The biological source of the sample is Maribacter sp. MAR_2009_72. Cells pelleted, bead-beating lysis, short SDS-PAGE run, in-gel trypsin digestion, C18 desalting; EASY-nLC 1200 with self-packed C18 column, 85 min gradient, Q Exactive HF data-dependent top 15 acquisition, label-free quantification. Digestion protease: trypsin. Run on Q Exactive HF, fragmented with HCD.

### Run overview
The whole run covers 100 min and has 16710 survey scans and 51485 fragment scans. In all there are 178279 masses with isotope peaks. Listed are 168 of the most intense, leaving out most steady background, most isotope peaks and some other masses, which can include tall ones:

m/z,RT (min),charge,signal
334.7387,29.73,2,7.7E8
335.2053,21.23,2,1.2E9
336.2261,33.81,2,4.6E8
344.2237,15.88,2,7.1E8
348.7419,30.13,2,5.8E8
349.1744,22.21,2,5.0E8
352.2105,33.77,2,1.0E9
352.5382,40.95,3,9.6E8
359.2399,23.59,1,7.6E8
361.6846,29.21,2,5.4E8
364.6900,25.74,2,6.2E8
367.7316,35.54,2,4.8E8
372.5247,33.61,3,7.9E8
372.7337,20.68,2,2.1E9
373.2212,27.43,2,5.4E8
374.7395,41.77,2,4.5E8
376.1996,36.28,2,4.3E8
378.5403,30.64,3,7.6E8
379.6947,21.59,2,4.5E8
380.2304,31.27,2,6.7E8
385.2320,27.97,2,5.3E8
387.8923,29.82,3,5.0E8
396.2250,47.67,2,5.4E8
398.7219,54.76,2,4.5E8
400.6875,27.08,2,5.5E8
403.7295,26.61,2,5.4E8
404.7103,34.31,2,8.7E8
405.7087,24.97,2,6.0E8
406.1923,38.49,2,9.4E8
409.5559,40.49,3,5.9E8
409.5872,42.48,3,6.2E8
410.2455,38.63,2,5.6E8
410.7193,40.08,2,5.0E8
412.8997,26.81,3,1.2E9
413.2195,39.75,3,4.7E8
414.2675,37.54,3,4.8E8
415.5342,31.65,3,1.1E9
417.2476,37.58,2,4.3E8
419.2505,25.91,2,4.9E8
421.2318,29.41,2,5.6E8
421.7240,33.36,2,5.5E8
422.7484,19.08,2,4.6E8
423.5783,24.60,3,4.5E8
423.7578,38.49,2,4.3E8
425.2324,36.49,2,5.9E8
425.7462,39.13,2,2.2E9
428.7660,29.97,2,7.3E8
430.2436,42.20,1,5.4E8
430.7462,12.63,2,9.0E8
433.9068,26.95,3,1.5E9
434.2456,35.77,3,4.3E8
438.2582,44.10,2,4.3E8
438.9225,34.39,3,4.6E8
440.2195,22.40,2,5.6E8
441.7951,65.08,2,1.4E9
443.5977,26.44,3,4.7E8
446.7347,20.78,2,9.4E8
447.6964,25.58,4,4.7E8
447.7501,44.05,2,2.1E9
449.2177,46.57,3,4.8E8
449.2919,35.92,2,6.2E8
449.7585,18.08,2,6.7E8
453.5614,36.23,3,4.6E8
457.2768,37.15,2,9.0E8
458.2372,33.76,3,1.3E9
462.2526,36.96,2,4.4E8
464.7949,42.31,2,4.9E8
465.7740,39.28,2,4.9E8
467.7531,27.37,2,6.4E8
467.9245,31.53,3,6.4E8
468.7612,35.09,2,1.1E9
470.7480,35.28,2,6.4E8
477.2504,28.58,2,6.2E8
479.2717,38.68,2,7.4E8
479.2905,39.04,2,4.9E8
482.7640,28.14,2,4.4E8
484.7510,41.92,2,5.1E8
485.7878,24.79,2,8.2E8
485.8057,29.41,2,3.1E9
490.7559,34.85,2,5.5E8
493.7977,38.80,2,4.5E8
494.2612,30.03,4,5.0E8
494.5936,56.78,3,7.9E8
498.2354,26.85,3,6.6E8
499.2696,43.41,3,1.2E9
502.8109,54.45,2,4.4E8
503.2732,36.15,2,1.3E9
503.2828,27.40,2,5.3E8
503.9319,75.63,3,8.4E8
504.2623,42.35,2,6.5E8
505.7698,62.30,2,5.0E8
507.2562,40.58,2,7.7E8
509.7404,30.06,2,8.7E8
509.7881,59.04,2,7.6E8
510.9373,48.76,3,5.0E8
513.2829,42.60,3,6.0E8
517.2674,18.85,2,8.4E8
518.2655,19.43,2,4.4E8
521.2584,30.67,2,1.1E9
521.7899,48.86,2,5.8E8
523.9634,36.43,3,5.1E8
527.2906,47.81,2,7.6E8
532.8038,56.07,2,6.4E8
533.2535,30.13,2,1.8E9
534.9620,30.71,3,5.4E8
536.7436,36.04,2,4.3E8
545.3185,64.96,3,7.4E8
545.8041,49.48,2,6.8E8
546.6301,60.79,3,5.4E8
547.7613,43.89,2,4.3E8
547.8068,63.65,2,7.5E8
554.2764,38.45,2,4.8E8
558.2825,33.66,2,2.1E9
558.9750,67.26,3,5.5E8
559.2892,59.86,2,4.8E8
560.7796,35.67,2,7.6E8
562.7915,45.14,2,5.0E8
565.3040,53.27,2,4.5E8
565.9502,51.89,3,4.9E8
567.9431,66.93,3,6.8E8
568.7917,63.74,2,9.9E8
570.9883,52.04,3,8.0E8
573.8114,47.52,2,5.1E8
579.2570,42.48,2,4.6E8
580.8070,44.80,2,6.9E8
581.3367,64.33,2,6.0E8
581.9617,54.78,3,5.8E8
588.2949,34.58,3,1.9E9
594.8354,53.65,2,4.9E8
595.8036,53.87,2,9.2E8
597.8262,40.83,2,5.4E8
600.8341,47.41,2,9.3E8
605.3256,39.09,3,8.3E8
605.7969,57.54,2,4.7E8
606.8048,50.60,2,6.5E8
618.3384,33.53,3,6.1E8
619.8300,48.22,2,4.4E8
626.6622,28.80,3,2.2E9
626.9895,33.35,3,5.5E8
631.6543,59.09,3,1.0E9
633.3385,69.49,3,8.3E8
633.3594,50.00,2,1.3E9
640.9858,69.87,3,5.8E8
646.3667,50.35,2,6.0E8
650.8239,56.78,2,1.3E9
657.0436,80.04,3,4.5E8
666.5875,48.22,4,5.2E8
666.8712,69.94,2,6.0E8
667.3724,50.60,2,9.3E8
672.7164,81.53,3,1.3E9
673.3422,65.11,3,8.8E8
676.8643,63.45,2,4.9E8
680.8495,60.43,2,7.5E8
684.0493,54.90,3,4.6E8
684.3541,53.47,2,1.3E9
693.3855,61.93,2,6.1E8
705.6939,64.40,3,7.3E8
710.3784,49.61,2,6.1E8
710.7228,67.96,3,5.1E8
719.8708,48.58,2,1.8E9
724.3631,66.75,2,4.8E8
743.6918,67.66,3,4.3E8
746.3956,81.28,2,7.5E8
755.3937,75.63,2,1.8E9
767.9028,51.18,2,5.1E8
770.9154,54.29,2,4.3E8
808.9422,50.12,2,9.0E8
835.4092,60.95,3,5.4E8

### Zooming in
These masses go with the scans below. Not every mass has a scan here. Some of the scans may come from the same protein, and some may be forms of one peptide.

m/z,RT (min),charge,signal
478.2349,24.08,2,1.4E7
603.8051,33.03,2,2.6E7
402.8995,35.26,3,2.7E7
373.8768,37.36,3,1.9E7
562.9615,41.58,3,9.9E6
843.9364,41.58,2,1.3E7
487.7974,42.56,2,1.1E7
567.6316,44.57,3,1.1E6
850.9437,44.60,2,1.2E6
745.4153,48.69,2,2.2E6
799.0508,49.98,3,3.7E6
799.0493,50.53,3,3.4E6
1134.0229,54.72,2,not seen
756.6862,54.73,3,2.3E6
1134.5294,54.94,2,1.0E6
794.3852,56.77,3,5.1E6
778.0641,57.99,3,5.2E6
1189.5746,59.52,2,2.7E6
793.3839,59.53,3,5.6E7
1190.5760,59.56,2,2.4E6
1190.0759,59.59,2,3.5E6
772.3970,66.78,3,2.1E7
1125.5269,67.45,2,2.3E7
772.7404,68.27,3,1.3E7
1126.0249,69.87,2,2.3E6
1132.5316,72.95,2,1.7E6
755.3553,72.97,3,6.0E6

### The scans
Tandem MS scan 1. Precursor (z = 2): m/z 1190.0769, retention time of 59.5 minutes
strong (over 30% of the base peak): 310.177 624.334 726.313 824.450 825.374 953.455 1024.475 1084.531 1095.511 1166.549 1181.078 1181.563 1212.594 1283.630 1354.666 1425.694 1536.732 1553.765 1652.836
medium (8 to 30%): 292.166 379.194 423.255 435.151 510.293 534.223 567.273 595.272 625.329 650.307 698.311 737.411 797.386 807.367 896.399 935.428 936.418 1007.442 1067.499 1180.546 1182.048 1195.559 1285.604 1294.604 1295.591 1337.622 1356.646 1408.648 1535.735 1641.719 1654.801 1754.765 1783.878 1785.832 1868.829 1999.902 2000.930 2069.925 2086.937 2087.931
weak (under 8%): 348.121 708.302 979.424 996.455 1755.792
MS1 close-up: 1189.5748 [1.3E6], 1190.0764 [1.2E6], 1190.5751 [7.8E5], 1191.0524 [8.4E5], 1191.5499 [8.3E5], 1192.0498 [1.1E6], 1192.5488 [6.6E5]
Best match: KYSSEMVQAAAQMESLNSLYK selected as M+1
ID confidence: very strong
Next best: none
Fragment matches: b2 = 292.166; y2 = 310.177; SEM internal = 348.121; b3 = 379.194; y3 = 423.255; SSEM internal = 435.151; y4 = 510.293; a5 = 567.273; b5 = 595.272; y5 = 624.334; b6-18 = 708.302; b6 = 726.313; y6 = 737.411; a7 = 797.386; b7-18 = 807.367; y7 = 824.450; b7 = 825.374; b8-18 = 935.428; b8-17 = 936.418; b9-17 = 1007.442; b9 = 1024.475; y9-17 = 1067.499; y9 = 1084.531; b10 = 1095.511; b11 = 1166.549; parent-18^2 = 1180.546; y10-17 = 1195.559; y10 = 1212.594; y11 = 1283.630; b12 = 1294.604; y12-17 = 1337.622; y12 = 1354.666; y13 = 1425.694; y14-18 = 1535.735; y14-17 = 1536.732; y14 = 1553.765; b15 = 1641.719; y15 = 1652.836; y16 = 1783.878; b17 = 1868.829; y19-17 = 2069.925

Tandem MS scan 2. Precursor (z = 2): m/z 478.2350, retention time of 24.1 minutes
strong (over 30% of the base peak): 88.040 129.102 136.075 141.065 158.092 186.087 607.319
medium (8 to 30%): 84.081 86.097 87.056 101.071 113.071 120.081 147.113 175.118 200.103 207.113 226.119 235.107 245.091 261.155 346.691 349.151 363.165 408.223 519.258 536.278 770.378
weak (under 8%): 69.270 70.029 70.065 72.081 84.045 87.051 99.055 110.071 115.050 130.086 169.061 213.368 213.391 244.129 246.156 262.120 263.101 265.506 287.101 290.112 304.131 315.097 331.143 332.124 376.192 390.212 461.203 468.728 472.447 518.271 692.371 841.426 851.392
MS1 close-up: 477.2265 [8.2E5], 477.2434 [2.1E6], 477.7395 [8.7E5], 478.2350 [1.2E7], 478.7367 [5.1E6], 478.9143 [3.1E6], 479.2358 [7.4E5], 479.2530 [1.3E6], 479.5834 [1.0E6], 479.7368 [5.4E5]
Best match: NAYAQFNK
ID confidence: very strong
Next best: none
Fragment matches: Q-17 immonium = 84.045; K-17 immonium = 84.081; a1 = 87.056; Q immonium = 101.071; F immonium = 120.081; y1-18 = 129.102; y1-17 = 130.086; Y immonium = 136.075; y1 = 147.113; a2 = 158.092; b2-17 = 169.061; b2 = 186.087; AQ internal = 200.103; AY-28 internal = 207.113; AY internal = 235.107; y2-17 = 244.129; y2 = 261.155; FN internal = 262.120; b3-18 = 331.143; b3-17 = 332.124; b3 = 349.151; YAQ internal = 363.165; y3-18 = 390.212; y3 = 408.223; y4-18 = 518.271; y4-17 = 519.258; y4 = 536.278; y5 = 607.319; y6 = 770.378; y7 = 841.426

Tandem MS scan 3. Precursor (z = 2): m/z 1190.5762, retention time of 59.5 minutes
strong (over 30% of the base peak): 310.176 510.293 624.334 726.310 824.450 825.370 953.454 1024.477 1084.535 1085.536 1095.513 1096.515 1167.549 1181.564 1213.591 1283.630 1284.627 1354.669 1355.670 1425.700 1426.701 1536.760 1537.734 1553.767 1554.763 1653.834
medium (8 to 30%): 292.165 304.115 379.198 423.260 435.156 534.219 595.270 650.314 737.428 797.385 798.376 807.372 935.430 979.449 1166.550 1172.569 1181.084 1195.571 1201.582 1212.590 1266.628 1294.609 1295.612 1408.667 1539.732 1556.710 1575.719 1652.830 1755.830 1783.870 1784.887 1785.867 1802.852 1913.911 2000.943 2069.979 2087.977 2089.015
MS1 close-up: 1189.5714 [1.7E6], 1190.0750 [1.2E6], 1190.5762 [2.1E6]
Best match: KYSSEMVQAAAQMESLNSLYK selected as M+2
ID confidence: very strong
Next best: none
Fragment matches: b2 = 292.165; SSE internal = 304.115; y2 = 310.176; b3 = 379.198; y3 = 423.260; SSEM internal = 435.156; y4 = 510.293; b5 = 595.270; y5 = 624.334; b6 = 726.310; b7-18 = 807.372; y7 = 824.450; b8-18 = 935.430; b9 = 1024.477; y9 = 1084.535; y9 isotope = 1085.536; b10 = 1095.513; b10 isotope = 1096.515; b11 = 1166.550; b11 isotope = 1167.549; y10-17 = 1195.571; y10 = 1212.590; y10 isotope = 1213.591; y11 = 1283.630; y11 isotope = 1284.627; b12 = 1294.609; b12 isotope = 1295.612; y12 = 1354.669; y12 isotope = 1355.670; y13-17 = 1408.667; y13 = 1425.700; y13 isotope = 1426.701; y14 = 1553.767; y14 isotope = 1554.763; y15 = 1652.830; y15 isotope = 1653.834; y16 = 1783.870; y16 isotope = 1784.887

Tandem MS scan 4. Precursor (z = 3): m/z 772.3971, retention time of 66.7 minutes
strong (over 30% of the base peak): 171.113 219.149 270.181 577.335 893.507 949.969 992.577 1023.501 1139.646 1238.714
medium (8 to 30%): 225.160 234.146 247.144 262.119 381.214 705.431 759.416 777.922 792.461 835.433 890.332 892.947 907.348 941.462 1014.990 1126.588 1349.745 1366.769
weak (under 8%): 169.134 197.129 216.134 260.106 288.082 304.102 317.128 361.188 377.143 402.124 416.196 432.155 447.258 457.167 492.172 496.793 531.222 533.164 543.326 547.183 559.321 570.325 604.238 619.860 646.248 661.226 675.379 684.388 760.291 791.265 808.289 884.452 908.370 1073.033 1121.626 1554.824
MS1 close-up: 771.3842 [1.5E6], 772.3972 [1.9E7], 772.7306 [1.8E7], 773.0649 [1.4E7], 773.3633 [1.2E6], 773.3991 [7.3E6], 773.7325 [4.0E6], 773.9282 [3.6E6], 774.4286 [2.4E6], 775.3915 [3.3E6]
Best match: GIVFNDDGMQVFVTSKPVFSK
ID confidence: very strong
Next best: none
Fragment matches: PV-28 internal = 169.134; b2 = 171.113; PV internal = 197.129; y2-18 = 216.134; VF-28 internal = 219.149; y2 = 234.146; VF internal = 247.144; MQ internal = 260.106; FN internal = 262.119; b3 = 270.181; DDG internal = 288.082; GMQ internal = 317.128; VFN internal = 361.188; FND internal = 377.143; y3 = 381.214; NDDG internal = 402.124; GMQV internal = 416.196; DGMQ internal = 432.155; y8^2 = 447.258; FNDD internal = 492.172; y9^2 = 496.793; y5-18 = 559.321; y10^2 = 570.325; y5 = 577.335; y11^2 = 619.860; y12-17^2 = 675.379; y6 = 705.431; y14^2 = 777.922; y7 = 792.461; y15^2 = 835.433; y16^2 = 892.947; y8 = 893.507; y17-17^2 = 941.462; y17^2 = 949.969; y9 = 992.577; y18-17^2 = 1014.990; y18^2 = 1023.501; y19^2 = 1073.033; y10-18 = 1121.626; y10 = 1139.646; y11 = 1238.714; y12-17 = 1349.745; y12 = 1366.769; y14 = 1554.824

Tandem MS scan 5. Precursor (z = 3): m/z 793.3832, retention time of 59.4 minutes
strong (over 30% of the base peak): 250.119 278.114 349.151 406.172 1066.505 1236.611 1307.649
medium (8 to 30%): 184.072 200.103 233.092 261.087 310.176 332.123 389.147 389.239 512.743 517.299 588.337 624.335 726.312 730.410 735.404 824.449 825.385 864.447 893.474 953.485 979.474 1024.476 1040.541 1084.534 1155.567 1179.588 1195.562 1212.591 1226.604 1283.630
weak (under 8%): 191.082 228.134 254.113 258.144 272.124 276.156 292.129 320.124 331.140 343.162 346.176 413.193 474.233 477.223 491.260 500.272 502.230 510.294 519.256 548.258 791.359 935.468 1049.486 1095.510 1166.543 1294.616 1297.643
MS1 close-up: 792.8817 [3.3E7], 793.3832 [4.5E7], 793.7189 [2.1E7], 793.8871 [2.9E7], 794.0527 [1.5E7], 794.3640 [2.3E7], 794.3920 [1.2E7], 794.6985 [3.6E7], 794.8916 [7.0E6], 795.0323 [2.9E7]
Best match: KYSSEMVQAAAQMESLNSLYK
ID confidence: very strong
Next best: none
Fragment matches: y2 = 310.176; AQM internal = 331.140; QME internal = 389.147; b7^2 = 413.193; b8^2 = 477.223; y4 = 510.294; b9^2 = 512.743; b10^2 = 548.258; y5 = 624.335; b6 = 726.312; y7 = 824.449; b7 = 825.385; y8 = 953.485; b9 = 1024.476; y9 = 1084.534; b10 = 1095.510; b11 = 1166.543; y10-17 = 1195.562; y10 = 1212.591; y11 = 1283.630; b12 = 1294.616

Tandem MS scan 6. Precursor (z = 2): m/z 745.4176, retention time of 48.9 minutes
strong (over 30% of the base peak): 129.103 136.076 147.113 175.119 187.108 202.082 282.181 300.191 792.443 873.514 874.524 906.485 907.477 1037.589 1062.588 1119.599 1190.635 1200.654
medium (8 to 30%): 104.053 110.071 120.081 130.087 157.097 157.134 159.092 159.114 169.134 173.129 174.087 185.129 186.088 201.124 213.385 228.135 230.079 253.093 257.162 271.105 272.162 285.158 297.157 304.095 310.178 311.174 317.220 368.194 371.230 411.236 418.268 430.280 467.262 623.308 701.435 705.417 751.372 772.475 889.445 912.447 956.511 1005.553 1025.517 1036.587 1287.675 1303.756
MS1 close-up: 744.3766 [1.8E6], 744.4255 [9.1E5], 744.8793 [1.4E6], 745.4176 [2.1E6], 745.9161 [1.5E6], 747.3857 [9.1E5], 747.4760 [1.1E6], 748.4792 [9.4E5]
Best match: not identified

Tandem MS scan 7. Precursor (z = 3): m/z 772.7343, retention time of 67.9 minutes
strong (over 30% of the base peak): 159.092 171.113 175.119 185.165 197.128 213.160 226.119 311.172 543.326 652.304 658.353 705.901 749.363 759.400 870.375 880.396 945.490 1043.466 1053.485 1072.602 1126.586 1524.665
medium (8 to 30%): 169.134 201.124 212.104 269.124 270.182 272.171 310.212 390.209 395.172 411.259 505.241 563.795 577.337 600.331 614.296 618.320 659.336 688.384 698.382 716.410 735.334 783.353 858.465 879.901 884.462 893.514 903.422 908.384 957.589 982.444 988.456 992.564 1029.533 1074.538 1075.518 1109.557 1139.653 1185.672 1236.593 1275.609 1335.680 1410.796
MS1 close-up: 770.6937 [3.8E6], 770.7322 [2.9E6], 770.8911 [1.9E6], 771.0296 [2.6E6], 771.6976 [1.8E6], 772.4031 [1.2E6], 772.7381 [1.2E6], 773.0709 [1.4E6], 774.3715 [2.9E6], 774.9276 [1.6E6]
Best match: GIVFNDDGMQVFVTSKPVFSK selected as M+1
ID confidence: moderate
Next best: none
Fragment matches: b2 = 171.113; b3 = 270.182; y5 = 577.337; y8 = 893.514; y10 = 1139.653

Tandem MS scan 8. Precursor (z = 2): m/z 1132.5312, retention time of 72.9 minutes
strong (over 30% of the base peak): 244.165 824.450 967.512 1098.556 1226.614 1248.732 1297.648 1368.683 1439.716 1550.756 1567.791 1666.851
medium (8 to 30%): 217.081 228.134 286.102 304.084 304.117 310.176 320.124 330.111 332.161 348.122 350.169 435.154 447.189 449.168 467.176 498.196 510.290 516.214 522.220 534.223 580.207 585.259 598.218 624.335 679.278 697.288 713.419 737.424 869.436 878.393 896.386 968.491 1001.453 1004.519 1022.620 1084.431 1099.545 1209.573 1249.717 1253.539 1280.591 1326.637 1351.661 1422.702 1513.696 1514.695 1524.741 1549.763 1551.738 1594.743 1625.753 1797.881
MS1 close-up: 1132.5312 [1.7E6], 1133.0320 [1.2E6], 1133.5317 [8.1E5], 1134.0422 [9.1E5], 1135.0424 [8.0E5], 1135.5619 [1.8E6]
Against scan 5, this peptide measures about 114.08 Da lighter. The peaks in common include that scan's y2, y4, y5 and y7.
Best match: YSSEMVQAAAQME(+14.02)SLNSLYK
ID confidence: strong
Next best: none
Fragment matches: SE internal = 217.081; VQ internal = 228.134; y2 = 310.176; b3-18 = 320.124; SEM-18 internal = 330.111; SEM internal = 348.122; SSEM internal = 435.154; SEMV internal = 447.189; b4-18 = 449.168; b4 = 467.176; y4 = 510.290; b5-18 = 580.207; b5 = 598.218; y5 = 624.335; b6-18 = 679.278; b6 = 697.288; y6 = 737.424; y7 = 824.450; b8 = 896.386; y8 = 967.512; y9 = 1098.556; y10-17 = 1209.573; y10 = 1226.614; y11 = 1297.648; y12-17 = 1351.661; y12 = 1368.683; y13-17 = 1422.702; y13 = 1439.716; y14-18 = 1549.763; y14-17 = 1550.756; y14 = 1567.791; y15 = 1666.851; y16 = 1797.881

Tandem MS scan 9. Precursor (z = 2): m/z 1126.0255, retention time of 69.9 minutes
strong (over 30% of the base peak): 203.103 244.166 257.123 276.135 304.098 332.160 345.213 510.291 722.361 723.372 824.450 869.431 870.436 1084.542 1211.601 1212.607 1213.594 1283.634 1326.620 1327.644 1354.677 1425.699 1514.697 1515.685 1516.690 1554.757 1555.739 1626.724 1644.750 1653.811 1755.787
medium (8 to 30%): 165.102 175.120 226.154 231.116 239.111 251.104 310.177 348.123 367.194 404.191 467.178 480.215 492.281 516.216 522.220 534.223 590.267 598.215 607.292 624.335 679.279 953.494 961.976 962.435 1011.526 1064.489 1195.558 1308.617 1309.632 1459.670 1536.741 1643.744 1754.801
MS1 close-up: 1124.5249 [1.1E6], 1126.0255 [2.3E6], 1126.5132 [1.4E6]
Best match: YSSEMVQ(+0.98)AAAQMESLNSLYK
ID confidence: weak
Next best: YSSEMVQAAAQMESLNSLYK selected as M+1 [weak]
Fragment matches (best match): b2 = 251.104; y2 = 310.177; SEM internal = 348.123; b4 = 467.178; y4-18 = 492.281; y4 = 510.291; b5 = 598.215; y5 = 624.335; b6-18 = 679.279; y7 = 824.450; y8 = 953.494; y9 = 1084.542; y10-17 = 1195.558; y10 = 1212.607; y11 = 1283.634; y12 = 1354.677; y13 = 1425.699; y14-18 = 1536.741; y14 = 1554.757; y15 = 1653.811

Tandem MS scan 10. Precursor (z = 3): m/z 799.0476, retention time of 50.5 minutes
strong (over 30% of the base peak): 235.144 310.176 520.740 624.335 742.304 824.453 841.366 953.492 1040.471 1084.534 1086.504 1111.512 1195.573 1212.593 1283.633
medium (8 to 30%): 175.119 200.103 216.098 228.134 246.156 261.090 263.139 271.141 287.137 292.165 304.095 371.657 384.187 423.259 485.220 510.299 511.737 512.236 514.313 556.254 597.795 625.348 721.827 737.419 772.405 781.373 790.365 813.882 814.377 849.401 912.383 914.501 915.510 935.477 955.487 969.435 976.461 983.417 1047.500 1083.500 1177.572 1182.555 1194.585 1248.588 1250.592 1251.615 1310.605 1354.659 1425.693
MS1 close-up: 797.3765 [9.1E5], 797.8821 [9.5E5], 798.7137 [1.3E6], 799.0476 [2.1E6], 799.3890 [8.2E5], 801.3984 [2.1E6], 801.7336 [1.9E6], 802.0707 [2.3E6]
Best match: KYSSEM(+15.99)VQAAAQMESLNSLYK selected as M+1
ID confidence: very strong
Next best: none
Fragment matches: QA internal = 200.103; VQ internal = 228.134; ME internal = 261.090; QAA internal = 271.141; b2 = 292.165; y2 = 310.176; b6^2 = 371.657; y3 = 423.259; b8^2 = 485.220; y4 = 510.299; b9-18^2 = 511.737; b9-18^2 isotope = 512.236; b9^2 = 520.740; b10^2 = 556.254; y10-18^2 = 597.795; y5 = 624.335; y6 = 737.419; b6 = 742.304; y7 = 824.453; b7 = 841.366; y8-18 = 935.477; y8 = 953.492; b8 = 969.435; b9 = 1040.471; y9 = 1084.534; b10 = 1111.512; b11 = 1182.555; y10-18 = 1194.585; y10-17 = 1195.573; y10 = 1212.593; y11 = 1283.633; b12 = 1310.605; y12 = 1354.659; y13 = 1425.693

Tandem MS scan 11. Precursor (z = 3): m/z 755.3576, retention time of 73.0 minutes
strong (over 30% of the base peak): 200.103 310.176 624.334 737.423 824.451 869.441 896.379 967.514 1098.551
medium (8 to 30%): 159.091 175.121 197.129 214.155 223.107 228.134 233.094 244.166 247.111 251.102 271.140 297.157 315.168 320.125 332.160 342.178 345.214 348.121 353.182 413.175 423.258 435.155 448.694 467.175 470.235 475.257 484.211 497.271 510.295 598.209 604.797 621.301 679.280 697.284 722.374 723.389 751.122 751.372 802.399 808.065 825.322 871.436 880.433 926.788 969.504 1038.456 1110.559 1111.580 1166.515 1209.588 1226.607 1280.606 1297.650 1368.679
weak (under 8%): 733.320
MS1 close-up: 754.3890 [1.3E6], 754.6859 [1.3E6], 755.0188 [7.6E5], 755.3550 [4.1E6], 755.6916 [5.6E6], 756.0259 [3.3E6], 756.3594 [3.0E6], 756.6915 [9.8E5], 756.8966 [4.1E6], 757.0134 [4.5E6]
The same neutral mass as scan 8, in a different charge state and at about the same time. The peaks in common include that scan's y5, y6, y7, y8, y9, y10, y11 and y12.
Best match: YSSEMVQAAAQME(+14.02)SLNSLYK
ID confidence: strong
Next best: none
Fragment matches: QA internal = 200.103; a2 = 223.107; VQ internal = 228.134; b2-18 = 233.094; b2 = 251.102; QAA internal = 271.140; SLN-18 internal = 297.157; y2 = 310.176; SLN internal = 315.168; b3-18 = 320.125; QAAA internal = 342.178; SEM internal = 348.121; y3 = 423.258; SSEM internal = 435.155; b4 = 467.175; y8-18^2 = 475.257; y4 = 510.295; b5 = 598.209; y10-18^2 = 604.797; y5 = 624.334; b6-18 = 679.280; b6 = 697.284; y6 = 737.423; y7 = 824.451; b8 = 896.379; y8 = 967.514; b10 = 1038.456; y9 = 1098.551; b11 = 1166.515; y10-17 = 1209.588; y10 = 1226.607; y11-17 = 1280.606; y11 = 1297.650; y12 = 1368.679

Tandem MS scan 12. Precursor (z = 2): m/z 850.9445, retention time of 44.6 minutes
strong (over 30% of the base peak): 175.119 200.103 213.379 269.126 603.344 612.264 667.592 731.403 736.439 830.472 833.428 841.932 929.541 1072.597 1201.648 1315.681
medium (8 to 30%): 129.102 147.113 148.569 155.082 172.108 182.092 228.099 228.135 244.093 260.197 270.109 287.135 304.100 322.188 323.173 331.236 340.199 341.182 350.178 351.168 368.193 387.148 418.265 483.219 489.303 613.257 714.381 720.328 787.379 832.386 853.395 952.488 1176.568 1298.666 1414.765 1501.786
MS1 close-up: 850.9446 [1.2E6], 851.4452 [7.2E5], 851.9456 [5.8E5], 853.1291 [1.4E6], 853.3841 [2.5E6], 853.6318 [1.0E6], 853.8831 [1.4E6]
Best match: QASVNEE(+14.02)VVQNASALK
ID confidence: strong
Next best: none
Fragment matches: y1-18 = 129.102; y1 = 147.113; a2 = 172.108; b2-18 = 182.092; b2 = 200.103; VQ internal = 228.135; NE internal = 244.093; y2 = 260.197; b3-18 = 269.126; b3-17 = 270.109; b3 = 287.135; y3 = 331.236; b4-18 = 368.193; NEE(+14.02) internal = 387.148; y4 = 418.265; b5-17 = 483.219; y5 = 489.303; y6 = 603.344; b6-17 = 612.264; y7-17 = 714.381; y7 = 731.403; y8 = 830.472; parent-18^2 = 841.932; y9 = 929.541; y10 = 1072.597; y11 = 1201.648; y12-17 = 1298.666; y12 = 1315.681; y13 = 1414.765; y14 = 1501.786

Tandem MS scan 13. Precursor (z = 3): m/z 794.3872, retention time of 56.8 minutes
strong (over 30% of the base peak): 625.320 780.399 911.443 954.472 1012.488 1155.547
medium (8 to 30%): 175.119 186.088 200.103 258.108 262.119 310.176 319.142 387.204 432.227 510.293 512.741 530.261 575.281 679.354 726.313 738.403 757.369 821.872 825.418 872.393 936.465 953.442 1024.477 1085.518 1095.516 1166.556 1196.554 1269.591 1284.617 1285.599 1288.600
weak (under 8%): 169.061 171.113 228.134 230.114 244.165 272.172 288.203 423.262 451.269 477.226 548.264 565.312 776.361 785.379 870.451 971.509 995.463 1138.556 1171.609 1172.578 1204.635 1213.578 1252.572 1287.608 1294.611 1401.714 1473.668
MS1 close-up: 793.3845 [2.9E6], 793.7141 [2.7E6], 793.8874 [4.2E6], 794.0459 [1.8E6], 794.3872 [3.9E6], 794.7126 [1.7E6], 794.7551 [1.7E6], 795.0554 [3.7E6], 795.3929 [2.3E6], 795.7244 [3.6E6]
Best match: KYSSEMVQAAAQMESLN(+0.98)SLYK selected as M+2
ID confidence: strong
Next best: none
Fragment matches: y2 = 310.176; y3 = 423.262; b8^2 = 477.226; y4 = 510.293; b9^2 = 512.741; b10^2 = 548.264; y5 = 625.320; b6 = 726.313; y6 = 738.403; y8-18 = 936.465; b8 = 953.442; y8 = 954.472; b9 = 1024.477; y9 = 1085.518; b10 = 1095.516; a11 = 1138.556; b11 = 1166.556; y10-17 = 1196.554; y10 = 1213.578; y11 = 1284.617; b12 = 1294.611

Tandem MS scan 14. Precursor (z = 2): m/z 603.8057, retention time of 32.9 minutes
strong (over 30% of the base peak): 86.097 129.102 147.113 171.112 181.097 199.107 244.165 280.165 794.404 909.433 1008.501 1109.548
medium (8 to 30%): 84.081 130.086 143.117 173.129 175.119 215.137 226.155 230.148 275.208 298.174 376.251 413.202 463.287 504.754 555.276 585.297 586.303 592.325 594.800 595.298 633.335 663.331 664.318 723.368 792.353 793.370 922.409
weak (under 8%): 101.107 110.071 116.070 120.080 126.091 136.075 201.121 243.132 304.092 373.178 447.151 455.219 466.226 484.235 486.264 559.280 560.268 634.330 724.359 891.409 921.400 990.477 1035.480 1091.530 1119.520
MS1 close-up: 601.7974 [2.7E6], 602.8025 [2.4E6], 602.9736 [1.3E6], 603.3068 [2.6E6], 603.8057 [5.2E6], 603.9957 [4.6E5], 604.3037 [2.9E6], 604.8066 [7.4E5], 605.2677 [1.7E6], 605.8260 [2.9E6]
Best match: PTVDAMESTKK
ID confidence: very strong
Next best: none
Fragment matches: K-17 immonium = 84.081; K immonium = 101.107; y1-18 = 129.102; y1-17 = 130.086; y1 = 147.113; a2 = 171.112; TV-28 internal = 173.129; b2-18 = 181.097; b2 = 199.107; TV internal = 201.121; TK internal = 230.148; y2 = 275.208; b3-18 = 280.165; b3 = 298.174; y3 = 376.251; b4 = 413.202; DAME internal = 447.151; y8^2 = 455.219; y4 = 463.287; b5-18 = 466.226; b5 = 484.235; y9^2 = 504.754; y10^2 = 555.276; y5 = 592.325; parent-18^2 = 594.800; parent-18^2 isotope = 595.298; y6 = 723.368; y7 = 794.404; y8 = 909.433; y9 = 1008.501; y10-18 = 1091.530; y10 = 1109.548

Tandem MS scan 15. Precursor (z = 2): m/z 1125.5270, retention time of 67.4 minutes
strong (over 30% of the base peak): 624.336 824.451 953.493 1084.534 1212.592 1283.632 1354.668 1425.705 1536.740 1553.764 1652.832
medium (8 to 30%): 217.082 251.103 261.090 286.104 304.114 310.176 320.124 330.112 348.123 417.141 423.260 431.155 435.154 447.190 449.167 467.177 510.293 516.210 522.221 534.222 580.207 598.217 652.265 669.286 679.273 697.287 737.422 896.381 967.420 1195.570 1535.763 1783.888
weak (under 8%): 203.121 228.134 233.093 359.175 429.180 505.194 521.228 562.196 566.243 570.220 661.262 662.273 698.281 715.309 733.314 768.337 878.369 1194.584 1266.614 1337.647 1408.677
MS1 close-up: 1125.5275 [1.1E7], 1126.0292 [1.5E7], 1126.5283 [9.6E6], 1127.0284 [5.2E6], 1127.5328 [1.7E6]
Compared with scan 8, the neutral mass is about 14.01 Da lighter. The peaks in common include scan 8's b5, b6, b8, y2, y4, y5, y6 and y7. Moved by the same mass: scan 8's y8 to 953.493, y9 to 1084.534, y10 to 1212.592, y11 to 1283.632, y12 to 1354.668.
Best match: YSSEMVQAAAQMESLNSLYK
ID confidence: very strong
Next best: none
Fragment matches: SE internal = 217.082; VQ internal = 228.134; b2-18 = 233.093; b2 = 251.103; EM internal = 261.090; SSE-18 internal = 286.104; SSE internal = 304.114; y2 = 310.176; b3-18 = 320.124; SEM-18 internal = 330.112; SEM internal = 348.123; MVQ internal = 359.175; y3 = 423.260; SSEM internal = 435.154; SEMV internal = 447.190; b4-18 = 449.167; b4 = 467.177; y4 = 510.293; a5 = 570.220; b5-18 = 580.207; b5 = 598.217; y5 = 624.336; b6-18 = 679.273; b6 = 697.287; y6 = 737.422; y7 = 824.451; b8-18 = 878.369; b8 = 896.381; y8 = 953.493; b9 = 967.420; y9 = 1084.534; y10-18 = 1194.584; y10-17 = 1195.570; y10 = 1212.592; y11-17 = 1266.614; y11 = 1283.632; y12-17 = 1337.647; y12 = 1354.668; y13-17 = 1408.677; y13 = 1425.705; y14-18 = 1535.763; y14-17 = 1536.740; y14 = 1553.764; y15 = 1652.832; y16 = 1783.888

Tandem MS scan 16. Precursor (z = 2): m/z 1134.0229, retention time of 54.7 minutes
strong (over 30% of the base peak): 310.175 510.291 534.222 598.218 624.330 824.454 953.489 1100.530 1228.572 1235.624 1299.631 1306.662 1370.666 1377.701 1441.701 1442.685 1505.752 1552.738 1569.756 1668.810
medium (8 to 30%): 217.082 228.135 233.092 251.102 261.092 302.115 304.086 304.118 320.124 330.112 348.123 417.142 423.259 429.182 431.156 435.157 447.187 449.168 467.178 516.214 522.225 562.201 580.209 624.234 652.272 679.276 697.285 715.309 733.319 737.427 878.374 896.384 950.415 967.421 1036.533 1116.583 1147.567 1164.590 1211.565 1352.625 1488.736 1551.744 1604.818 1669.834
Best match: YSSEMVQAAAQM(+15.99)ESLNSLYK selected as M+1
ID confidence: very strong
Next best: none
Fragment matches: SE internal = 217.082; VQ internal = 228.135; b2-18 = 233.092; b2 = 251.102; EM internal = 261.092; y2 = 310.175; b3-18 = 320.124; SEM-18 internal = 330.112; SEM internal = 348.123; y3 = 423.259; SSEM internal = 435.157; SEMV internal = 447.187; b4-18 = 449.168; b4 = 467.178; y4 = 510.291; b5-18 = 580.209; b5 = 598.218; y5 = 624.330; b6-18 = 679.276; b6 = 697.285; y6 = 737.427; y7 = 824.454; b8-18 = 878.374; b8 = 896.384; y8 = 953.489; b9 = 967.421; y9-64 = 1036.533; y9 = 1100.530; y10-64 = 1164.590; y10-17 = 1211.565; y10 = 1228.572; y11-64 = 1235.624; y11 = 1299.631; y12-64 = 1306.662; y12 = 1370.666; y13-64 = 1377.701; y13 = 1441.701; y14-64 = 1505.752; y14-18 = 1551.744; y14-17 = 1552.738; y14 = 1569.756; y15-64 = 1604.818; y15 = 1668.810

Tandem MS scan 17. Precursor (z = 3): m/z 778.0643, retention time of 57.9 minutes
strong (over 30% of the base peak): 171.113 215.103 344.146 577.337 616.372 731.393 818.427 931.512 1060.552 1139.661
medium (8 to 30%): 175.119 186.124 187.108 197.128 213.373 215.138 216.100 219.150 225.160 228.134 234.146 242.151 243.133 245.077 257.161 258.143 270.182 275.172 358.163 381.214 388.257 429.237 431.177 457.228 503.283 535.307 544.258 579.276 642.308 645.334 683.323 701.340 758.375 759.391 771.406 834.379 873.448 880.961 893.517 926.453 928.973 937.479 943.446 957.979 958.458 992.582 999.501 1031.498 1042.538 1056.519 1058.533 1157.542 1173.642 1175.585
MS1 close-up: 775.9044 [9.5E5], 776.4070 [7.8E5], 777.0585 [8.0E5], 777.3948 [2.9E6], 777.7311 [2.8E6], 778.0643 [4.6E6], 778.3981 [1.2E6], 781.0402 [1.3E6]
Best match: GIVFNDDGM(+15.99)QVFVTSKPVFSK selected as M+1
ID confidence: very strong
Next best: none
Fragment matches: b2 = 171.113; y2 = 234.146; b3 = 270.182; y3 = 381.214; y5 = 577.337; y8 = 893.517; b17^2 = 926.453; y17^2 = 957.979; y9 = 992.582; y18-64^2 = 999.501; y18^2 = 1031.498; y10 = 1139.661

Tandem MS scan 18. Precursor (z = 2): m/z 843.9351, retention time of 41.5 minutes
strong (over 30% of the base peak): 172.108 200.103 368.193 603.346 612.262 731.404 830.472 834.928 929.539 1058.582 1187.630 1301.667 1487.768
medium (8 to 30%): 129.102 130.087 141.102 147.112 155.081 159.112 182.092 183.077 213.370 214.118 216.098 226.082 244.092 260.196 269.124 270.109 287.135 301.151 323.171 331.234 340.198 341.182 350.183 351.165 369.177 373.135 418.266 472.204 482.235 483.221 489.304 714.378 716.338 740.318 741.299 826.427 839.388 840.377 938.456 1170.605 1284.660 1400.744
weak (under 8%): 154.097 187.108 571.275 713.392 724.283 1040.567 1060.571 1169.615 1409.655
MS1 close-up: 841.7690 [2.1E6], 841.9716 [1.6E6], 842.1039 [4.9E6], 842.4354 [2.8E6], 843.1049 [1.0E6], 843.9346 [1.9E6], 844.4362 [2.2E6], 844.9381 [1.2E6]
Compared with scan 12, the neutral mass is about 14.02 Da lighter. Recurring here: that scan's y2, y3, y4, y5, y6, y7, y8 and y9. Moved by the same mass: that scan's y10 to 1058.582, y11 to 1187.630, y12 to 1301.667, y13 to 1400.744, y14 to 1487.768.
Best match: QASVNEEVVQNASALK
ID confidence: very strong
Next best: none
Fragment matches: y1-18 = 129.102; y1-17 = 130.087; y1 = 147.112; SV-28 internal = 159.112; a2 = 172.108; b2-18 = 182.092; b2-17 = 183.077; SV internal = 187.108; b2 = 200.103; VN internal = 214.118; NE-28 internal = 216.098; NE-18 internal = 226.082; NE internal = 244.092; y2 = 260.196; b3-18 = 269.124; b3-17 = 270.109; b3 = 287.135; SVN internal = 301.151; y3 = 331.234; b4-18 = 368.193; b4-17 = 369.177; NEE internal = 373.135; y4 = 418.266; VNEE internal = 472.204; b5-18 = 482.235; b5-17 = 483.221; y5 = 489.304; y6 = 603.346; b6-17 = 612.262; y7-18 = 713.392; y7-17 = 714.378; y7 = 731.404; b7-18 = 740.318; b7-17 = 741.299; y8 = 830.472; parent-18^2 = 834.928; b8-18 = 839.388; b8-17 = 840.377; y9 = 929.539; b9-18 = 938.456; y10-18 = 1040.567; y10 = 1058.582; y11-18 = 1169.615; y11-17 = 1170.605; y11 = 1187.630; y12 = 1301.667; y13 = 1400.744; b14-18 = 1409.655; y14 = 1487.768

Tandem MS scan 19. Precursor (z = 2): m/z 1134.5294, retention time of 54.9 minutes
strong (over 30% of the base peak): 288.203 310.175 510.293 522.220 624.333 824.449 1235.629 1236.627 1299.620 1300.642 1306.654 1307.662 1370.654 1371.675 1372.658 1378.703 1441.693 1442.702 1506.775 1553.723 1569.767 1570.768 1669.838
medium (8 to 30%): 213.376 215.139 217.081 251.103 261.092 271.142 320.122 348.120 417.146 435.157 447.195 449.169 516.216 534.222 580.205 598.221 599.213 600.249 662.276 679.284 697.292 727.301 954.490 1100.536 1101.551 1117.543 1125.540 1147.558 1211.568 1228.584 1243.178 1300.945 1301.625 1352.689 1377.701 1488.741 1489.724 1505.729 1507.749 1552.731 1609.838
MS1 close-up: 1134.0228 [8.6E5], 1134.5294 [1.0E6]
Best match: YSSEMVQAAAQM(+15.99)ESLNSLYK selected as M+2
ID confidence: very strong
Next best: none
Fragment matches: b2 = 251.103; QAA internal = 271.142; y2 = 310.175; b3-18 = 320.122; SEM internal = 348.120; SSEM internal = 435.157; b4-18 = 449.169; y4 = 510.293; b5-18 = 580.205; b5 = 598.221; y5 = 624.333; b6 = 697.292; y7 = 824.449; y9 = 1100.536; y10-17 = 1211.568; y10 = 1228.584; y11-64 = 1235.629; y11-64 isotope = 1236.627; y11 = 1299.620; y12-64 = 1306.654; y12-64 isotope = 1307.662; y12 = 1370.654; y13-64 = 1377.701; y13-64 isotope = 1378.703; y13 = 1441.693; y13 isotope = 1442.702; y14-17 = 1552.731; y14-17 isotope = 1553.723; y14 = 1569.767; y14 isotope = 1570.768

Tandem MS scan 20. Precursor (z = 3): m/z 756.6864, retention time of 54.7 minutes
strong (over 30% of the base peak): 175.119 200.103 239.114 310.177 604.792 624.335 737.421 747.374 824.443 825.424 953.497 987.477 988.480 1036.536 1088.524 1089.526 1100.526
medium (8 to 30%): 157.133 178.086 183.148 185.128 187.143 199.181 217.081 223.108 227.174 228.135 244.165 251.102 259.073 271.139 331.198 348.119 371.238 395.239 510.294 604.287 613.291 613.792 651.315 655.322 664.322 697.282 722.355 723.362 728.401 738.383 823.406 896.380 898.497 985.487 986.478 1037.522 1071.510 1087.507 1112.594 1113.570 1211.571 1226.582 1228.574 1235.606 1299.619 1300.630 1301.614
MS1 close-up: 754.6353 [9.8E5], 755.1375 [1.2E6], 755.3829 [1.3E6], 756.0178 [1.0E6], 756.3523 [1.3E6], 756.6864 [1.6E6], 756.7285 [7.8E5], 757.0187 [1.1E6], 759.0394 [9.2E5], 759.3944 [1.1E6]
Best match: YSSEMVQAAAQM(+15.99)ESLNSLYK selected as M+2
ID confidence: very strong
Next best: none
Fragment matches: a2 = 223.108; b2 = 251.102; QAA internal = 271.139; y2 = 310.177; SEM internal = 348.119; y4 = 510.294; y5 = 624.335; b6 = 697.282; y6 = 737.421; y7 = 824.443; b8 = 896.380; y8 = 953.497; y9 = 1100.526; y10-17 = 1211.571; y10 = 1228.574; y11 = 1299.619; y11 isotope = 1300.630

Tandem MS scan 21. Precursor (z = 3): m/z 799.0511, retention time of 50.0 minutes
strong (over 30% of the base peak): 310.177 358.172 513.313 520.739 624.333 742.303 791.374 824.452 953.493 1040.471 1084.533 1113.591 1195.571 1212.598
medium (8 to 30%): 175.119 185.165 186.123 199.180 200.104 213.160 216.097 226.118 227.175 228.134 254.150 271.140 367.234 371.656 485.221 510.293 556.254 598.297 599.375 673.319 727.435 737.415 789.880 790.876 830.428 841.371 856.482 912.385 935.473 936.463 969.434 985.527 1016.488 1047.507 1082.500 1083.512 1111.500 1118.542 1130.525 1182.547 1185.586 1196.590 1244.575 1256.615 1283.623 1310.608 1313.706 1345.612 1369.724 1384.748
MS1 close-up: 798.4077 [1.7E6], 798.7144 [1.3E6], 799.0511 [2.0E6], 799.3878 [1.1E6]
Best match: KYSSEM(+15.99)VQAAAQMESLNSLYK selected as M+1
ID confidence: very strong
Next best: none
Fragment matches: QA internal = 200.104; VQ internal = 228.134; QAA internal = 271.140; y2 = 310.177; b6^2 = 371.656; b8^2 = 485.221; y4 = 510.293; b9^2 = 520.739; b10^2 = 556.254; y10-17^2 = 598.297; y5 = 624.333; y6 = 737.415; b6 = 742.303; y7 = 824.452; b7 = 841.371; y8-18 = 935.473; y8-17 = 936.463; y8 = 953.493; b8 = 969.434; b9 = 1040.471; b10-64 = 1047.507; a10 = 1083.512; y9 = 1084.533; b10 = 1111.500; b11-64 = 1118.542; b11 = 1182.547; y10-17 = 1195.571; y10 = 1212.598; y11 = 1283.623; b12 = 1310.608

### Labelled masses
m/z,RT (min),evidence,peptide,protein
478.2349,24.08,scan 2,NAYAQFNK,-
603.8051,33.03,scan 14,PTVDAMESTKK,Gliding motility-associated protein GldL (A0A1H4JWI2)
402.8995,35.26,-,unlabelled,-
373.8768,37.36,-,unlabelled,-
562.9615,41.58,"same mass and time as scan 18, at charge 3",QASVNEEVVQNASALK,Gliding motility-associated protein GldL (A0A1H4JWI2)
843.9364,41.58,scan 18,QASVNEEVVQNASALK,Gliding motility-associated protein GldL (A0A1H4JWI2)
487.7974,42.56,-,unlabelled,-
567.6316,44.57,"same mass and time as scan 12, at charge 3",QASVNEE(+14.02)VVQNASALK,Gliding motility-associated protein GldL (A0A1H4JWI2)
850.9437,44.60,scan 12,QASVNEE(+14.02)VVQNASALK,Gliding motility-associated protein GldL (A0A1H4JWI2)
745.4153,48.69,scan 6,unlabelled,-
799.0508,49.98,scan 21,KYSSEM(+15.99)VQAAAQMESLNSLYK selected as M+1,Gliding motility-associated protein GldL (A0A1H4JWI2)
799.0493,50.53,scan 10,KYSSEM(+15.99)VQAAAQMESLNSLYK selected as M+1,Gliding motility-associated protein GldL (A0A1H4JWI2)
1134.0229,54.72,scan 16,YSSEMVQAAAQM(+15.99)ESLNSLYK selected as M+1,Gliding motility-associated protein GldL (A0A1H4JWI2)
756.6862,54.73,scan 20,YSSEMVQAAAQM(+15.99)ESLNSLYK selected as M+2,Gliding motility-associated protein GldL (A0A1H4JWI2)
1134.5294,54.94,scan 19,YSSEMVQAAAQM(+15.99)ESLNSLYK selected as M+2,Gliding motility-associated protein GldL (A0A1H4JWI2)
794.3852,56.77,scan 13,KYSSEMVQAAAQMESLN(+0.98)SLYK selected as M+2,Gliding motility-associated protein GldL (A0A1H4JWI2)
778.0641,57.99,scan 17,GIVFNDDGM(+15.99)QVFVTSKPVFSK selected as M+1,-
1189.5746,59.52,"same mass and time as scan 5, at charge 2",KYSSEMVQAAAQMESLNSLYK,Gliding motility-associated protein GldL (A0A1H4JWI2)
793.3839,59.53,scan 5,KYSSEMVQAAAQMESLNSLYK,Gliding motility-associated protein GldL (A0A1H4JWI2)
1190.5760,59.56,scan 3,KYSSEMVQAAAQMESLNSLYK selected as M+2,Gliding motility-associated protein GldL (A0A1H4JWI2)
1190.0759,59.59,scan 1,KYSSEMVQAAAQMESLNSLYK selected as M+1,Gliding motility-associated protein GldL (A0A1H4JWI2)
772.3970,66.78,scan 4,GIVFNDDGMQVFVTSKPVFSK,-
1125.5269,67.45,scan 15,YSSEMVQAAAQMESLNSLYK,Gliding motility-associated protein GldL (A0A1H4JWI2)
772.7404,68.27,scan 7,GIVFNDDGMQVFVTSKPVFSK selected as M+1 (uncertain),-
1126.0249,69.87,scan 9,YSSEMVQ(+0.98)AAAQMESLNSLYK (uncertain),Gliding motility-associated protein GldL (A0A1H4JWI2)
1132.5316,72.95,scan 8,YSSEMVQAAAQME(+14.02)SLNSLYK,Gliding motility-associated protein GldL (A0A1H4JWI2)
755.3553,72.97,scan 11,YSSEMVQAAAQME(+14.02)SLNSLYK,Gliding motility-associated protein GldL (A0A1H4JWI2)

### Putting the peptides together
- Scans 1, 3, 5, 8, 9, 10, 11, 12, 13, 14, 15, 16, 18, 19, 20 and 21: 4 peptides of Gliding motility-associated protein GldL (SAMN05192540_0621, A0A1H4JWI2, Maribacter dokdonensis). These scans cover residues 137-167 and 176-191 of its 218 residues.